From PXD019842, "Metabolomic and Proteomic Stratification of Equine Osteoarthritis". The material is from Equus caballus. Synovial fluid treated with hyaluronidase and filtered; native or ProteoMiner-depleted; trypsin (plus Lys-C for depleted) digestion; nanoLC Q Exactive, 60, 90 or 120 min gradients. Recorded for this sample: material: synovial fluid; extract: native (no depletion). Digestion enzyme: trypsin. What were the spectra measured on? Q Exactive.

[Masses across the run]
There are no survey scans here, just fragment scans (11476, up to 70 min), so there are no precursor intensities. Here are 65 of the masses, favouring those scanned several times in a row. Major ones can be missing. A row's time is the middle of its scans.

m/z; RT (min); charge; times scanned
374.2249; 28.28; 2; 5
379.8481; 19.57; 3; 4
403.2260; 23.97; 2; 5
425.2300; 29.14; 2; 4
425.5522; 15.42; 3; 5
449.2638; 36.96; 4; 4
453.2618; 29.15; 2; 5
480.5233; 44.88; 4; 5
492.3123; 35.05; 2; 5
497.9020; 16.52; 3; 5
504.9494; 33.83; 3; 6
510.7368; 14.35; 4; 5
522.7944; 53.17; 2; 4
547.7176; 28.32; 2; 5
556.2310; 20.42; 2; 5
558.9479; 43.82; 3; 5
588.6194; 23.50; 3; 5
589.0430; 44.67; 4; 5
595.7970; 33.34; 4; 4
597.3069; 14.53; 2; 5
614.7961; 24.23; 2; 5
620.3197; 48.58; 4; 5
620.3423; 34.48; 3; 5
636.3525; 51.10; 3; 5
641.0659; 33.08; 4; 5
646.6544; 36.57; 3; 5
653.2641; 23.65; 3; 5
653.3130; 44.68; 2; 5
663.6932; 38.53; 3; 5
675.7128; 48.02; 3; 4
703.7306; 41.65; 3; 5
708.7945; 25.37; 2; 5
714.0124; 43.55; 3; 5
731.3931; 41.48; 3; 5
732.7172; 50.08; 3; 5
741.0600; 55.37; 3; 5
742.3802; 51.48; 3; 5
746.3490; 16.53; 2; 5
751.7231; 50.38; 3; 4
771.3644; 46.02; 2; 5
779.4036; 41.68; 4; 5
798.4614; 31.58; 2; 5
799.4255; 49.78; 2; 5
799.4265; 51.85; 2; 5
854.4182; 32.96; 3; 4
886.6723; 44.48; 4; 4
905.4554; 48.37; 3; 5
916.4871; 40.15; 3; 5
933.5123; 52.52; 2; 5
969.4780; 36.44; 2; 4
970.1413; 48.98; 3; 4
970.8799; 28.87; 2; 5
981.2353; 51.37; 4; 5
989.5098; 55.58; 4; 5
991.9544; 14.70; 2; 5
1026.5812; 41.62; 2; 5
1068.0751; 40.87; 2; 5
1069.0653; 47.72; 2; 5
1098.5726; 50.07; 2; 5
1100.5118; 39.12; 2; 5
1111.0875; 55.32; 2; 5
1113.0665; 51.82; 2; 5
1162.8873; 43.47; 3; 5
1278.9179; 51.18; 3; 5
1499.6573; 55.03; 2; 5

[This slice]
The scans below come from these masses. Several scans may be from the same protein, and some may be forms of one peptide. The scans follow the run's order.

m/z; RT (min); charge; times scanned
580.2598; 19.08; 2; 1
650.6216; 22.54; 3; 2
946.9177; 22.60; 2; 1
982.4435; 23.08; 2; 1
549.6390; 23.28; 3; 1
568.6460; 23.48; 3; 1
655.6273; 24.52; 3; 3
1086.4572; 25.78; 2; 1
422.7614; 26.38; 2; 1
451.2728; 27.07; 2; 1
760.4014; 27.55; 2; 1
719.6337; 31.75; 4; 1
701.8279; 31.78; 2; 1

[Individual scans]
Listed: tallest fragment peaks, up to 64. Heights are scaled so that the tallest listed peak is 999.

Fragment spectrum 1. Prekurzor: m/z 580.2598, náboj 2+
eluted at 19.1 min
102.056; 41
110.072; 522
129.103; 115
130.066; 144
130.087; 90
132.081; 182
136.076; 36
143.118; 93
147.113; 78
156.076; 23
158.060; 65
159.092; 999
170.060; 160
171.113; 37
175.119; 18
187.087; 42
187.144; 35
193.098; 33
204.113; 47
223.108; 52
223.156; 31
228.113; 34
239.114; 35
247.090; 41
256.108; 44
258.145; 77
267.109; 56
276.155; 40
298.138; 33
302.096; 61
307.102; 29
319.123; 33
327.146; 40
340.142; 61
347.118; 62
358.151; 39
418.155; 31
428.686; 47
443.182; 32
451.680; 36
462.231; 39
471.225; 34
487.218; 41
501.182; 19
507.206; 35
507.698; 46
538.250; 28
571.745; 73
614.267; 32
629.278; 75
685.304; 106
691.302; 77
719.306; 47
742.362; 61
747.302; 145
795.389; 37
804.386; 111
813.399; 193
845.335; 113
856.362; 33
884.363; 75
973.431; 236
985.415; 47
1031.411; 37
Proposed peptides: unassigned

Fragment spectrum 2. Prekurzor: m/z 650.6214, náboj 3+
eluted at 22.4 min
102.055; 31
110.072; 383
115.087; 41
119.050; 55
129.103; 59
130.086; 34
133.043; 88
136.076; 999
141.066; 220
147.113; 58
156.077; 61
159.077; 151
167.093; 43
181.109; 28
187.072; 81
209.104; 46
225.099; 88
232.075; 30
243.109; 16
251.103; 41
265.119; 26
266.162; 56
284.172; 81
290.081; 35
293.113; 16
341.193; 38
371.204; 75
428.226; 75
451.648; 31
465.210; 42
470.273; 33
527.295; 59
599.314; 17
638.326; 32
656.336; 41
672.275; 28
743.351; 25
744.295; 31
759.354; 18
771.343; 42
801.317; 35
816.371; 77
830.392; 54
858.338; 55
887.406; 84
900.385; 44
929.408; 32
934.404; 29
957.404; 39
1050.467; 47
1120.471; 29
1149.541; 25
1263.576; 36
Proposed peptides:
- ADYEAHNVYAC[+57.0215]E[+57.0215]VSHK - tentative, 45%
- ADYEAHNVYAC[+57.0215]EVSH[+57.0215]K - doubtful, 30%
- other - doubtful, 25%
The fragments leave the site open.
Source protein: Ig-like domain-containing protein (A0A3Q2LJM7), if the peptide is right
Annotation (first sequence): 136.076 imm. Y; 110.072 imm. H; 159.077 a2; 225.099 int SH; 133.043 imm. C(cam); 887.406 y7; 187.072 b2; 284.172 y2; 816.371 y6; 371.204 y3; 129.103 y1-H2O; 147.113 y1; 266.162 y2-H2O; 1050.467 y8; 209.104 int AH; 900.385 b8; 656.336 y5; 1263.576 y10; 801.317 b7; 130.086 y1-NH3; 470.273 y4; 638.326 y5-H2O; 102.055 imm. E; 232.075 int AC[+57.0215]; 181.109 int AH-CO; 265.119 int YE-CO; 1149.541 y9; 293.113 int YE

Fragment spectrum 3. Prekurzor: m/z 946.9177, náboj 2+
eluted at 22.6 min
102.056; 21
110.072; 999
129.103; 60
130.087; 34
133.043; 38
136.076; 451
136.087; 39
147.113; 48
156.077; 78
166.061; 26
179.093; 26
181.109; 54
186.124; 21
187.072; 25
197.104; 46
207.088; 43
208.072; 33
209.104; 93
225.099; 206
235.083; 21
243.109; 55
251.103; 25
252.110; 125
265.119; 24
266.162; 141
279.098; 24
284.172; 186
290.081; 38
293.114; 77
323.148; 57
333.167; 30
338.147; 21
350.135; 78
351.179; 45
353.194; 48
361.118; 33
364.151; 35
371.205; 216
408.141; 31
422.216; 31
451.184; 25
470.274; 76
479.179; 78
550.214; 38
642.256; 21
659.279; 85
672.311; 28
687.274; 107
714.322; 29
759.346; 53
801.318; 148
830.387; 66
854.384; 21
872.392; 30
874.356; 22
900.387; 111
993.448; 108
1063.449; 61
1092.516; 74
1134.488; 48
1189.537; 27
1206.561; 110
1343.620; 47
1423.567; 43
Proposed peptides:
- ADYEAHNVYAC[+57.0215]EVSHK - confident, 99%
Source protein: Ig-like domain-containing protein (A0A3Q2LJM7)
Annotation: 110.072 imm. H; 136.076 imm. Y; 371.205 y3; 225.099 int SH; 284.172 y2; 801.318 b7; 266.162 y2-H2O; 252.110 int HN; 900.387 b8; 1206.561 y10; 993.448 y8; 687.274 b6; 209.104 int AH; 659.279 a6; 479.179 b4; 350.135 b3; 293.114 int YE; 470.274 y4; 1092.516 y9; 830.387 y7; 1063.449 b9; 129.103 y1-H2O; 323.148 int AHN; 181.109 int AH-CO; 759.346 y6; 353.194 y3-H2O; 147.113 y1; 1134.488 b10; 1343.620 y11; 197.104 int SH-CO; 351.179 int HNV; 1423.567 b12; 207.088 int SH-H2O; 133.043 imm. C(cam); 550.214 b5; 290.081 int C[+57.0215]E; 364.151 int YEA; 130.087 y1-NH3; 361.118 int AC[+57.0215]E; 422.216 int AHNV; 408.141 int DYE; 872.392 a8; 672.311 y11++; 1189.537 y10-NH3; 187.072 b2; 251.103 int DY-CO; 451.184 a4; 279.098 int DY; 265.119 int YE-CO; 102.056 imm. E; 338.147 int EAH

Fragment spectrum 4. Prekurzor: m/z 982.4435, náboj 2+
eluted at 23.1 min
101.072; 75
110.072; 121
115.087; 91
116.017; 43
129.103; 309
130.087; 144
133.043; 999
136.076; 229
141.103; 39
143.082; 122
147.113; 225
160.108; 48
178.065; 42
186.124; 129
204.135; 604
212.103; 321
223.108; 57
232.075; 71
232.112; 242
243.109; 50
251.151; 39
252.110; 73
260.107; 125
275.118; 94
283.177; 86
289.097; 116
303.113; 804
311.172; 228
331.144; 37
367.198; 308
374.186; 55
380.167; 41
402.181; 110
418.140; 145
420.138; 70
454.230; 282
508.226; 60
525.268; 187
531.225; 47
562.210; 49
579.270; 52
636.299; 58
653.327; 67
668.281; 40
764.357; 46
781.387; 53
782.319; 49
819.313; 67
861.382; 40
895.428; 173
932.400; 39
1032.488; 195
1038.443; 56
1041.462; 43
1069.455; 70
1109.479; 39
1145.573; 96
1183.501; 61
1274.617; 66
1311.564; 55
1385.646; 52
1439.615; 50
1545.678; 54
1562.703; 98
Proposed peptides:
- AAC[+57.0215]VC[+57.0215]QELHNQQASYGK - confident, 99%
Source protein: Serotransferrin (TF, P27425)
Annotation: 133.043 imm. C(cam); 303.113 b3; 204.135 y2; 129.103 y1-H2O; 367.198 y3; 454.230 y4; 232.112 int C[+57.0215]V-CO; 136.076 imm. Y; 147.113 y1; 1032.488 y9; 525.268 y5; 895.428 y8; 418.140 int C[+57.0215]QE; 130.087 y1-NH3; 186.124 y2-H2O; 260.107 int C[+57.0215]V; 143.082 b2; 110.072 imm. H; 289.097 int C[+57.0215]Q; 402.181 b4; 1562.703 y13; 1145.573 y10; 275.118 a3; 115.087 a2; 101.072 imm. Q; 252.110 int HN; 232.075 int AC[+57.0215]; 1069.455 b9; 420.138 int C[+57.0215]VC[+57.0215]; 819.313 b7; 653.327 y6; 1274.617 y11; 1183.501 b10; 508.226 int HNQQ; 636.299 y6-NH3; 1311.564 b11; 374.186 a4; 1545.678 y13-NH3; 781.387 y7; 1385.646 y12-NH3; 1439.615 b12; 243.109 int NQ; 562.210 b5; 531.225 int C[+57.0215]QEL; 764.357 y7-NH3; 1041.462 a9; 380.167 int HNQ; 932.400 b8; 251.151 int LH; 331.144 int AC[+57.0215]V

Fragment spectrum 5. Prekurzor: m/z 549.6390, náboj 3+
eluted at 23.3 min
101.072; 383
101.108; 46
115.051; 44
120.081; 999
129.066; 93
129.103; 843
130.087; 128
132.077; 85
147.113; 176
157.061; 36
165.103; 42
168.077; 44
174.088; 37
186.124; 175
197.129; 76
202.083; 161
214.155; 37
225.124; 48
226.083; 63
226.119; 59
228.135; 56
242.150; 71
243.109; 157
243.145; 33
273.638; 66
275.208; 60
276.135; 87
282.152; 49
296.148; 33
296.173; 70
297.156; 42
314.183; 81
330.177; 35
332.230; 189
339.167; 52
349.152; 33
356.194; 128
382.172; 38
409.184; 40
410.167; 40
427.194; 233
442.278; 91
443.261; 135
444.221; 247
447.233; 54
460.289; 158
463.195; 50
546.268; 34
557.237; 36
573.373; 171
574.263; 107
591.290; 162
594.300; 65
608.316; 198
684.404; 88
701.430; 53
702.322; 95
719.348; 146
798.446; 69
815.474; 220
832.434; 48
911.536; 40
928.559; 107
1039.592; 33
Proposed peptides:
- KNSNFQLNQLQGKK - confident, 99%
Source protein: Serotransferrin (TF, P27425)
Annotation: 120.081 imm. F; 129.103 y1-H2O; 101.072 imm. Q; 444.221 b4; 427.194 b4-NH3; 815.474 y7; 332.230 y3; 147.113 y1; 186.124 int GK; 573.373 y5; 591.290 b5; 202.083 int NS; 460.289 y4; 243.109 int NQ; 719.348 b6; 443.261 y4-NH3; 130.087 y1-NH3; 356.194 int QLN; 928.559 y8; 574.263 b5-NH3; 702.322 b6-NH3; 442.278 y4-H2O; 684.404 y6-NH3; 276.135 int FQ; 314.183 int QGK; 242.150 int QL; 798.446 y7-NH3; 275.208 y2; 226.119 b2-NH3; 228.135 int LN; 701.430 y6; 463.195 int NSNF; 832.434 b7; 101.108 a1; 911.536 y8-NH3; 214.155 int QL-CO; 174.088 int NS-CO; 330.177 b3; 243.145 b2; 349.152 int SNF; 1039.592 y9-NH3; 296.148 b5++

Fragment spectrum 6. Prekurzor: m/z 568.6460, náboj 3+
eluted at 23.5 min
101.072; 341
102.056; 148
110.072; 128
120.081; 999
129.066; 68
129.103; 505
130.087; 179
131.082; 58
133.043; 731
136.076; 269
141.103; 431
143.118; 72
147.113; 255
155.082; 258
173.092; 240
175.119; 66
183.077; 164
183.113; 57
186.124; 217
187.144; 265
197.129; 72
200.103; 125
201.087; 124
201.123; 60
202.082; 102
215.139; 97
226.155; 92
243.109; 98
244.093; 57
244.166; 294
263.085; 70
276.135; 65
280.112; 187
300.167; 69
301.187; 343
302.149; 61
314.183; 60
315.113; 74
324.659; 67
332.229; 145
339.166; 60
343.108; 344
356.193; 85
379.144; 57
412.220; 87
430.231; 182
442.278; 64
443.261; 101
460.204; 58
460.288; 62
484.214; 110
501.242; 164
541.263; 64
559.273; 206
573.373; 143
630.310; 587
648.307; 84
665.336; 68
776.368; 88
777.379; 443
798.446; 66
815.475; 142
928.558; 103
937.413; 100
Against scan 5, this peptide measures about 57.02 Da heavier. Recurring here: that scan's y1, y3, y4, y5, y7 and y8. Moved by the same mass, divided by the ion's charge: that scan's b2 to 300.167, b4 to 501.242, b5 to 648.307, b5++ to 324.659, b6 to 776.368.
Proposed peptides:
- [+57.0215]-KNSNFQLNQLQGKK - leaning, 65%
- K[+57.0215]NSNFQLNQLQGKK - doubtful, 20%
The fragments leave the site open.
Source protein: Serotransferrin (TF, P27425)
Annotation (first sequence): 120.081 imm. F; 129.103 y1-H2O; 101.072 imm. Q; 147.113 y1; 186.124 b1; 130.087 y1-NH3; 501.242 b4; 332.229 y3; 573.373 y5; 815.475 y7; 484.214 b4-NH3; 928.558 y8; 443.261 y4-NH3; 776.368 b6; 356.193 int QLN; 648.307 b5; 300.167 b2; 324.659 b5++; 798.446 y7-NH3; 442.278 y4-H2O; 460.288 y4; 314.183 int QGK

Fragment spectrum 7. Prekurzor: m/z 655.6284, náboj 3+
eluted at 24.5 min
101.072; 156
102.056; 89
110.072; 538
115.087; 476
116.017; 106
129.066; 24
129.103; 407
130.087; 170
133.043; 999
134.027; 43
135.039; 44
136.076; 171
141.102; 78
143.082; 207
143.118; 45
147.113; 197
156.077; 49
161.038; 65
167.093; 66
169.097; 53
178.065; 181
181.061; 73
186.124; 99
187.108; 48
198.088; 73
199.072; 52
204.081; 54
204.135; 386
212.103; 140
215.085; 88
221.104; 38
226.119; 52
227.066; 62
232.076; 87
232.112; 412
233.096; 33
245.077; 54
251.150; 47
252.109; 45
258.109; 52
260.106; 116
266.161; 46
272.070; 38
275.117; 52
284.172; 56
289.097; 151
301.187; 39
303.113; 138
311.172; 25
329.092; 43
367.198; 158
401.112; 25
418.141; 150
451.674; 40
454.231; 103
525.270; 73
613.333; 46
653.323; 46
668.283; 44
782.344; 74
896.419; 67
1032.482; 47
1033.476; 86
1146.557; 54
Against scan 4, this peptide measures about 0.99 Da heavier. Recurring here: that scan's b2, b3, y1, y2, y3, y4, y5 and y6. Shifted by that mass: scan 4's y8 to 896.419, y9 to 1033.476, y10 to 1146.557.
Proposed peptides:
- AAC[+57.0215]VC[+57.0215]QELHN[+0.9840]QQASYGK - tentative, 60%
- AAC[+57.0215]VC[+57.0215]QELHNQ[+0.9840]QASYGK - doubtful, 35%
The fragments leave the site open.
Source protein: Serotransferrin (TF, P27425)
Annotation (first sequence): 133.043 imm. C(cam); 110.072 imm. H; 115.087 a2; 129.103 y1-H2O; 204.135 y2; 143.082 b2; 147.113 y1; 136.076 imm. Y; 130.087 y1-NH3; 367.198 y3; 101.072 imm. Q; 418.141 int C[+57.0215]QE; 303.113 b3; 454.231 y4; 186.124 y2-H2O; 102.056 imm. E; 1033.476 y9; 782.344 y13++; 525.270 y5; 896.419 y8; 1146.557 y10; 275.117 a3; 187.108 y2-NH3; 653.323 y6

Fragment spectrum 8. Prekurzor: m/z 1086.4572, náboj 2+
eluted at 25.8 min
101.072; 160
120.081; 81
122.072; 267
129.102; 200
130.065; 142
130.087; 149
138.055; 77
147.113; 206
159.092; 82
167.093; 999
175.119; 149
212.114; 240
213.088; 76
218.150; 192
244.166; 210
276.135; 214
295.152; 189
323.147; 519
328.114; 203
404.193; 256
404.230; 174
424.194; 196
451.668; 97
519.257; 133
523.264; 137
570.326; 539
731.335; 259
Proposed peptides:
- [+57.0215]-HQTVEQNTDGC[+57.0215]NPDDWAK - doubtful, 25%
- H[+57.0215]QTVEQNTDGC[+57.0215]NPDDWAK - doubtful, 15%
- other - tentative, 60%
The fragments leave the site open.
Source protein: a variant or close relative of Serotransferrin (TF, P27425), if the peptide is right
Annotation (first sequence): 167.093 a1; 323.147 b2; 731.335 y6; 147.113 y1; 328.114 int PDD; 129.102 y1-H2O; 424.194 b3; 218.150 y2; 295.152 a2; 404.230 y3; 101.072 imm. Q; 130.087 y1-NH3; 523.264 b4; 519.257 y4; 159.092 imm. W; 213.088 int PD

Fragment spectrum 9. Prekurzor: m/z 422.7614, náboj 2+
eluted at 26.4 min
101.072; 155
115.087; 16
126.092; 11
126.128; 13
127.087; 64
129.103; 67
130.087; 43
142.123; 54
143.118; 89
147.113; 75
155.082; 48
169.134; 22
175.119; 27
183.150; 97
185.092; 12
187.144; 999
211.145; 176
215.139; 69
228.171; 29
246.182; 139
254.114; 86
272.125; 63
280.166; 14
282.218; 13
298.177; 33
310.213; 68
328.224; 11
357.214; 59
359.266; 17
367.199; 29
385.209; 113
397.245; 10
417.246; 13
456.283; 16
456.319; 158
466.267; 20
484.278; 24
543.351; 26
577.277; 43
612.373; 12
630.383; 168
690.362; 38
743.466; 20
Proposed peptides:
- TLSSPLVK - confident, 99%
Source protein: Ig-like domain-containing protein (A0A3Q2LJM7)
Annotation: 187.144 a2; 211.145 int PL; 630.383 y6; 456.319 y4; 246.182 y2; 385.209 int LSSP; 183.150 int PL-CO; 254.114 int SSP-H2O; 147.113 y1; 215.139 b2; 310.213 int PLV; 129.103 y1-H2O; 272.125 int SSP; 130.087 y1-NH3; 298.177 int SPL; 228.171 y2-H2O; 543.351 y5; 743.466 y7; 359.266 y3; 280.166 int SPL-H2O; 612.373 y6-H2O; 185.092 int SP; 397.245 int SPLV

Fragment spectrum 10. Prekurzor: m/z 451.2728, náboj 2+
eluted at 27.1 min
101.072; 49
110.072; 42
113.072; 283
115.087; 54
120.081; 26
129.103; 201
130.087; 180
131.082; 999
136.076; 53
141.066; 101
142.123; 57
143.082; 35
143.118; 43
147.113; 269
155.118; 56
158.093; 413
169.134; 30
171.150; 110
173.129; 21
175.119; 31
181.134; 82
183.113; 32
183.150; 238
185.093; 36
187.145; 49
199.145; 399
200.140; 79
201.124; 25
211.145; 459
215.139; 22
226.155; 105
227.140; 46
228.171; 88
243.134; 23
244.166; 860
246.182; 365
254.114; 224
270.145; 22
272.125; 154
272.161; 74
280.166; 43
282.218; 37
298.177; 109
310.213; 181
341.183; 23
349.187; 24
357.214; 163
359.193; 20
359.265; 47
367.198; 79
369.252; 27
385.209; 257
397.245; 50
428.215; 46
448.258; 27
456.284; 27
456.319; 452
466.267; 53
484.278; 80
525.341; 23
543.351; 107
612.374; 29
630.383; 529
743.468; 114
Against scan 9, the neutral mass is about 57.02 Da heavier. Shared peaks include scan 9's y1, y2, y3, y4, y5, y6 and y7. Shifted by that mass: scan 9's b2 to 272.161.
Proposed peptides:
- [+57.0215]-TLSSPLVK - fairly confident, 85%
- other - doubtful, 15%
Source protein: Ig-like domain-containing protein (A0A3Q2LJM7)
Annotation: 131.082 a1; 244.166 a2; 630.383 y6; 211.145 int PL; 456.319 y4; 246.182 y2; 147.113 y1; 385.209 int LSSP; 183.150 int PL-CO; 254.114 int SSP-H2O; 129.103 y1-H2O; 310.213 int PLV; 130.087 y1-NH3; 272.125 int SSP; 743.468 y7; 298.177 int SPL; 543.351 y5; 228.171 y2-H2O; 272.161 b2; 397.245 int SPLV; 359.265 y3; 428.215 b4-H2O; 280.166 int SPL-H2O; 185.093 int SP; 183.113 int LS-H2O; 612.374 y6-H2O; 201.124 int LS; 525.341 y5-H2O; 341.183 b3-H2O; 173.129 int LS-CO; 359.193 b3

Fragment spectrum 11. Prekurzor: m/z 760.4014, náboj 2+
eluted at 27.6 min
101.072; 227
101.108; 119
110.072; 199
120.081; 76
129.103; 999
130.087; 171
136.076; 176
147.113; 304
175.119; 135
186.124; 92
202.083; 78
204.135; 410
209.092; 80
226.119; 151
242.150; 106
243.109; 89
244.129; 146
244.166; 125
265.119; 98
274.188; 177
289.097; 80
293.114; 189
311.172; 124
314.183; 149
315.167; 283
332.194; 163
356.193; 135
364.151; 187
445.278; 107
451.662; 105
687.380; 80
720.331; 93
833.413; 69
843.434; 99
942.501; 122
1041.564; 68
Proposed peptides:
- KN[+0.9840]SNFQLNQLQGK - leaning, 65%
- KNSN[+0.9840]FQLNQLQGK - doubtful, 15%
- KNSNFQ[+0.9840]LNQLQGK - doubtful, 10%
The fragments leave the site open.
Source protein: Serotransferrin (TF, P27425)
Annotation (first sequence): 129.103 y1-H2O; 204.135 y2; 147.113 y1; 315.167 y3-NH3; 101.072 imm. Q; 130.087 y1-NH3; 332.194 y3; 226.119 b2-H2O; 314.183 y3-H2O; 244.129 b2; 356.193 int QLN; 101.108 a1; 445.278 y4; 720.331 b6; 186.124 y2-H2O; 687.380 y6; 120.081 imm. F; 833.413 b7

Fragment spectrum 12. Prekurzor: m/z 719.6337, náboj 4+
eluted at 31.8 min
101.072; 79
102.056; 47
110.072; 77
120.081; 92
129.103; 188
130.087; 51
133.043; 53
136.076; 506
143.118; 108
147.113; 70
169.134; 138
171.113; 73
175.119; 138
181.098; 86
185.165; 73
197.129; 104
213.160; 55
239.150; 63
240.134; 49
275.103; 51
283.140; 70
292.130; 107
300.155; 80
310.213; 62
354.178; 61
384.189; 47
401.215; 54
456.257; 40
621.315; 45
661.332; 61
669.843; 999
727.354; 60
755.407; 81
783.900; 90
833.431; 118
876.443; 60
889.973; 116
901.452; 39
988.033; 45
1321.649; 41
Proposed peptides:
- YQQKPGQAPVLVIDPSNERPSGIPER - fairly confident, 90%
Source protein: Immmunoglobulin lambda light chain variable region (IGL, A0A0A1E927)
Annotation: 669.843 y12++; 136.076 imm. Y; 169.134 int PV-CO; 175.119 y1; 833.431 y15++; 889.973 y16++; 143.118 int GI-CO; 292.130 b2; 197.129 int PV; 783.900 y14++; 755.407 y7; 101.072 imm. Q; 171.113 int GI; 185.165 int VL-CO; 283.140 int PGQ; 310.213 int PVL; 661.332 y12-NH3++; 354.178 int PGQA; 727.354 y13++; 213.160 int VL; 401.215 y3; 275.103 b2-NH3; 102.056 imm. E; 384.189 y3-NH3; 988.033 y18++; 621.315 y11++; 1321.649 y12-NH3; 456.257 y8++; 901.452 b8

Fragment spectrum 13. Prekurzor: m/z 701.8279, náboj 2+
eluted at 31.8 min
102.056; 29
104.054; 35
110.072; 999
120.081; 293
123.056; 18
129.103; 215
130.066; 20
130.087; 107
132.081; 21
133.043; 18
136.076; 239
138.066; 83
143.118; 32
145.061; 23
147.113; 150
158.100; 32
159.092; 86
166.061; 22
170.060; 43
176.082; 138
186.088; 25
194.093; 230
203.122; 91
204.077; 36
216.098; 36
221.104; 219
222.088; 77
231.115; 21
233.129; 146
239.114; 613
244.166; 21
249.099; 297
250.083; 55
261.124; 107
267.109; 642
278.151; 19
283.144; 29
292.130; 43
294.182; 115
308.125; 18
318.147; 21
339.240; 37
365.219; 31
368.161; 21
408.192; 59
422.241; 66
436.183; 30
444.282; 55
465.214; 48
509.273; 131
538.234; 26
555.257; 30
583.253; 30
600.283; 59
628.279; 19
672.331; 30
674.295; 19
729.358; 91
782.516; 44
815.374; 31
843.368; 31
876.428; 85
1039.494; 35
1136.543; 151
Proposed peptides:
- HEPYFGYSGAFK - confident, 99%
Source protein: Serotransferrin (TF, P27425)
Annotation: 110.072 imm. H; 267.109 b2; 239.114 a2; 249.099 b2-H2O; 120.081 imm. F; 136.076 imm. Y; 129.103 y1-H2O; 1136.543 y10; 147.113 y1; 233.129 int PY-CO; 509.273 y5; 294.182 y2; 130.087 y1-NH3; 261.124 int PY; 729.358 y7; 876.428 y8; 422.241 y4; 408.192 int PYF; 465.214 int PYFG; 216.098 int SGA; 1039.494 y9; 365.219 y3; 672.331 y6; 102.056 imm. E; 145.061 int SG; 368.161 int YFG; 628.279 int PYFGY; 674.295 b5; 308.125 int GYS

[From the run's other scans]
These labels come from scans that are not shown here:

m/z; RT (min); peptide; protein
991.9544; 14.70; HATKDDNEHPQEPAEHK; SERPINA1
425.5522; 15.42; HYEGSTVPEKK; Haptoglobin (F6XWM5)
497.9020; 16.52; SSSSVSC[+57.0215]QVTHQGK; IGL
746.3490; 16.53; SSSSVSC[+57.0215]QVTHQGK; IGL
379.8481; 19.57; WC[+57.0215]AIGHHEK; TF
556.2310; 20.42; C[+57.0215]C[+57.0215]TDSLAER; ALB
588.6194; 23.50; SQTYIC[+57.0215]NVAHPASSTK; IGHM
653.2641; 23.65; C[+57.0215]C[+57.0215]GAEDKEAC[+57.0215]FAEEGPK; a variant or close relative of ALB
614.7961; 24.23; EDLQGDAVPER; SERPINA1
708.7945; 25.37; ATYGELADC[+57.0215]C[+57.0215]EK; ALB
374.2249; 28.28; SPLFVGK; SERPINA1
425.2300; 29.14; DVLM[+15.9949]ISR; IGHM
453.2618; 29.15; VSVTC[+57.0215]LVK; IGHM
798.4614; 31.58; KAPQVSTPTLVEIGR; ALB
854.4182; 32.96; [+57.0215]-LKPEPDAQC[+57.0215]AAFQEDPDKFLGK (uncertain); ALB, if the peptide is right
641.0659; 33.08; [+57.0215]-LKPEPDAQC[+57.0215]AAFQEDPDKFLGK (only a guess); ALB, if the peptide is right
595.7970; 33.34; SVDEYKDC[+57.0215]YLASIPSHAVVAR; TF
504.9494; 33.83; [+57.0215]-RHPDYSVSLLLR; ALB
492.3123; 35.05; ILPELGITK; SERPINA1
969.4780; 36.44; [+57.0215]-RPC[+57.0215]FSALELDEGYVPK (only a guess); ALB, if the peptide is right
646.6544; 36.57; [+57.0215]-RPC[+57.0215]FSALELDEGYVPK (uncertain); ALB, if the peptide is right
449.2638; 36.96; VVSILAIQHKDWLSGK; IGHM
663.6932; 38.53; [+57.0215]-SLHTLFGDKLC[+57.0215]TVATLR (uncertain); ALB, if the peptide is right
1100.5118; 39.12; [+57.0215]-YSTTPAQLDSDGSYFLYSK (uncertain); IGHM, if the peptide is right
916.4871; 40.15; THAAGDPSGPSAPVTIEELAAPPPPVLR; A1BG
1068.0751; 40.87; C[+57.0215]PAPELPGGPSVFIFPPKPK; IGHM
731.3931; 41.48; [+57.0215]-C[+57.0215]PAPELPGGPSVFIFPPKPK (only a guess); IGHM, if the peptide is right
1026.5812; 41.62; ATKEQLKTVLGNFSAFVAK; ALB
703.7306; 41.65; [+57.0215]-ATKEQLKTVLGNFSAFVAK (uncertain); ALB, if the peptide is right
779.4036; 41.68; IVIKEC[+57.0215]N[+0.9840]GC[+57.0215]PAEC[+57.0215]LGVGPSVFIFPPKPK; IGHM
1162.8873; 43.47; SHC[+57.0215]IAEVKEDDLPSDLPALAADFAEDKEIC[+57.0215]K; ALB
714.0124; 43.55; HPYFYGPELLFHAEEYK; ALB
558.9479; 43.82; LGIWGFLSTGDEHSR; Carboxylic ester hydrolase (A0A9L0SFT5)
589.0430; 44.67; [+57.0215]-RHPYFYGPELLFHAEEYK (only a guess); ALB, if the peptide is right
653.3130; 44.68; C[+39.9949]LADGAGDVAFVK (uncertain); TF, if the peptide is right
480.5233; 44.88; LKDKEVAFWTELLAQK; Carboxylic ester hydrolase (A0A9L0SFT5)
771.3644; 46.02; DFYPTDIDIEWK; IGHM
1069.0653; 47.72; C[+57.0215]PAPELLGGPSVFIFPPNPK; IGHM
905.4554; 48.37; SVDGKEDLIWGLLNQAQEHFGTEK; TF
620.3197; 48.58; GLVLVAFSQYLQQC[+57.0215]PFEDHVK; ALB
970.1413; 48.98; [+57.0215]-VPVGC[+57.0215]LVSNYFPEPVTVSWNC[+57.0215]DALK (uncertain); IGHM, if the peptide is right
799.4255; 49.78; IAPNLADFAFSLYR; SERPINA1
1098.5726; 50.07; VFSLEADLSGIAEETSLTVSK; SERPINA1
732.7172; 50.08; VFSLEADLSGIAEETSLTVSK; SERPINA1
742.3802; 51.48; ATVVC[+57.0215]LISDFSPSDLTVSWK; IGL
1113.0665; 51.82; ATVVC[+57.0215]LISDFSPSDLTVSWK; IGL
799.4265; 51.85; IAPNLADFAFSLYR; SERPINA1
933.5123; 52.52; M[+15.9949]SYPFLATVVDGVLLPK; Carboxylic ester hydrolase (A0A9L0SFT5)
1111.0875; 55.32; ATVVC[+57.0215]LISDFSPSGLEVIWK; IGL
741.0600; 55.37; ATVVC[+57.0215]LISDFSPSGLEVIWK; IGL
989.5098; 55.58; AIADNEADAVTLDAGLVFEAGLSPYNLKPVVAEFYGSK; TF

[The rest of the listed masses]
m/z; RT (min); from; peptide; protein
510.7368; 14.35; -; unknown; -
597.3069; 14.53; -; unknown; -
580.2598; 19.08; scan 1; unknown; -
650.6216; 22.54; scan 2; ADYEAHNVYAC[+57.0215]E[+57.0215]VSHK (only a guess); Ig-like domain-containing protein (A0A3Q2LJM7), if the peptide is right
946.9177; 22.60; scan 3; ADYEAHNVYAC[+57.0215]EVSHK; Ig-like domain-containing protein (A0A3Q2LJM7)
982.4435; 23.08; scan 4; AAC[+57.0215]VC[+57.0215]QELHNQQASYGK; TF
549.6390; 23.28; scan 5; KNSNFQLNQLQGKK; TF
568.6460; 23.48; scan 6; [+57.0215]-KNSNFQLNQLQGKK (site uncertain); TF
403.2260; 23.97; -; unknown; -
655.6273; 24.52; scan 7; AAC[+57.0215]VC[+57.0215]QELHN[+0.9840]QQASYGK (site uncertain); TF
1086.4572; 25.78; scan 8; [+57.0215]-HQTVEQNTDGC[+57.0215]NPDDWAK (only a guess); a variant or close relative of TF, if the peptide is right
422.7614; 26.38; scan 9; TLSSPLVK; Ig-like domain-containing protein (A0A3Q2LJM7)
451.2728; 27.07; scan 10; [+57.0215]-TLSSPLVK; Ig-like domain-containing protein (A0A3Q2LJM7)
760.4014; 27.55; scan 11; KN[+0.9840]SNFQLNQLQGK (site uncertain); TF
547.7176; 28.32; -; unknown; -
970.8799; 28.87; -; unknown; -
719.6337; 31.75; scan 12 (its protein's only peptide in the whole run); YQQKPGQAPVLVIDPSNERPSGIPER; IGL (rests on one peptide)
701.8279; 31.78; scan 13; HEPYFGYSGAFK; TF
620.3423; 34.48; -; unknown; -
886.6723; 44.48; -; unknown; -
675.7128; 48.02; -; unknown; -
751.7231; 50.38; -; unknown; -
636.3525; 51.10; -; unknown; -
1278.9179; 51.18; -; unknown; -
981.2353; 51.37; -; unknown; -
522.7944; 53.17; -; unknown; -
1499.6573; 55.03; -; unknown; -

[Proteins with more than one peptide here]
- Scans 3, 9 and 10: 2 peptides of Ig-like domain-containing protein (A0A3Q2LJM7). These scans cover residues 114-137 of its 144 residues. Scan 2 may belong here too.
- Scans 4, 5, 6, 7, 11 and 13: 4 peptides of Serotransferrin (TF, P27425). These scans cover residues 119-132, 203-214 and 621-637 of its 706 residues. Scan 8 may belong here too.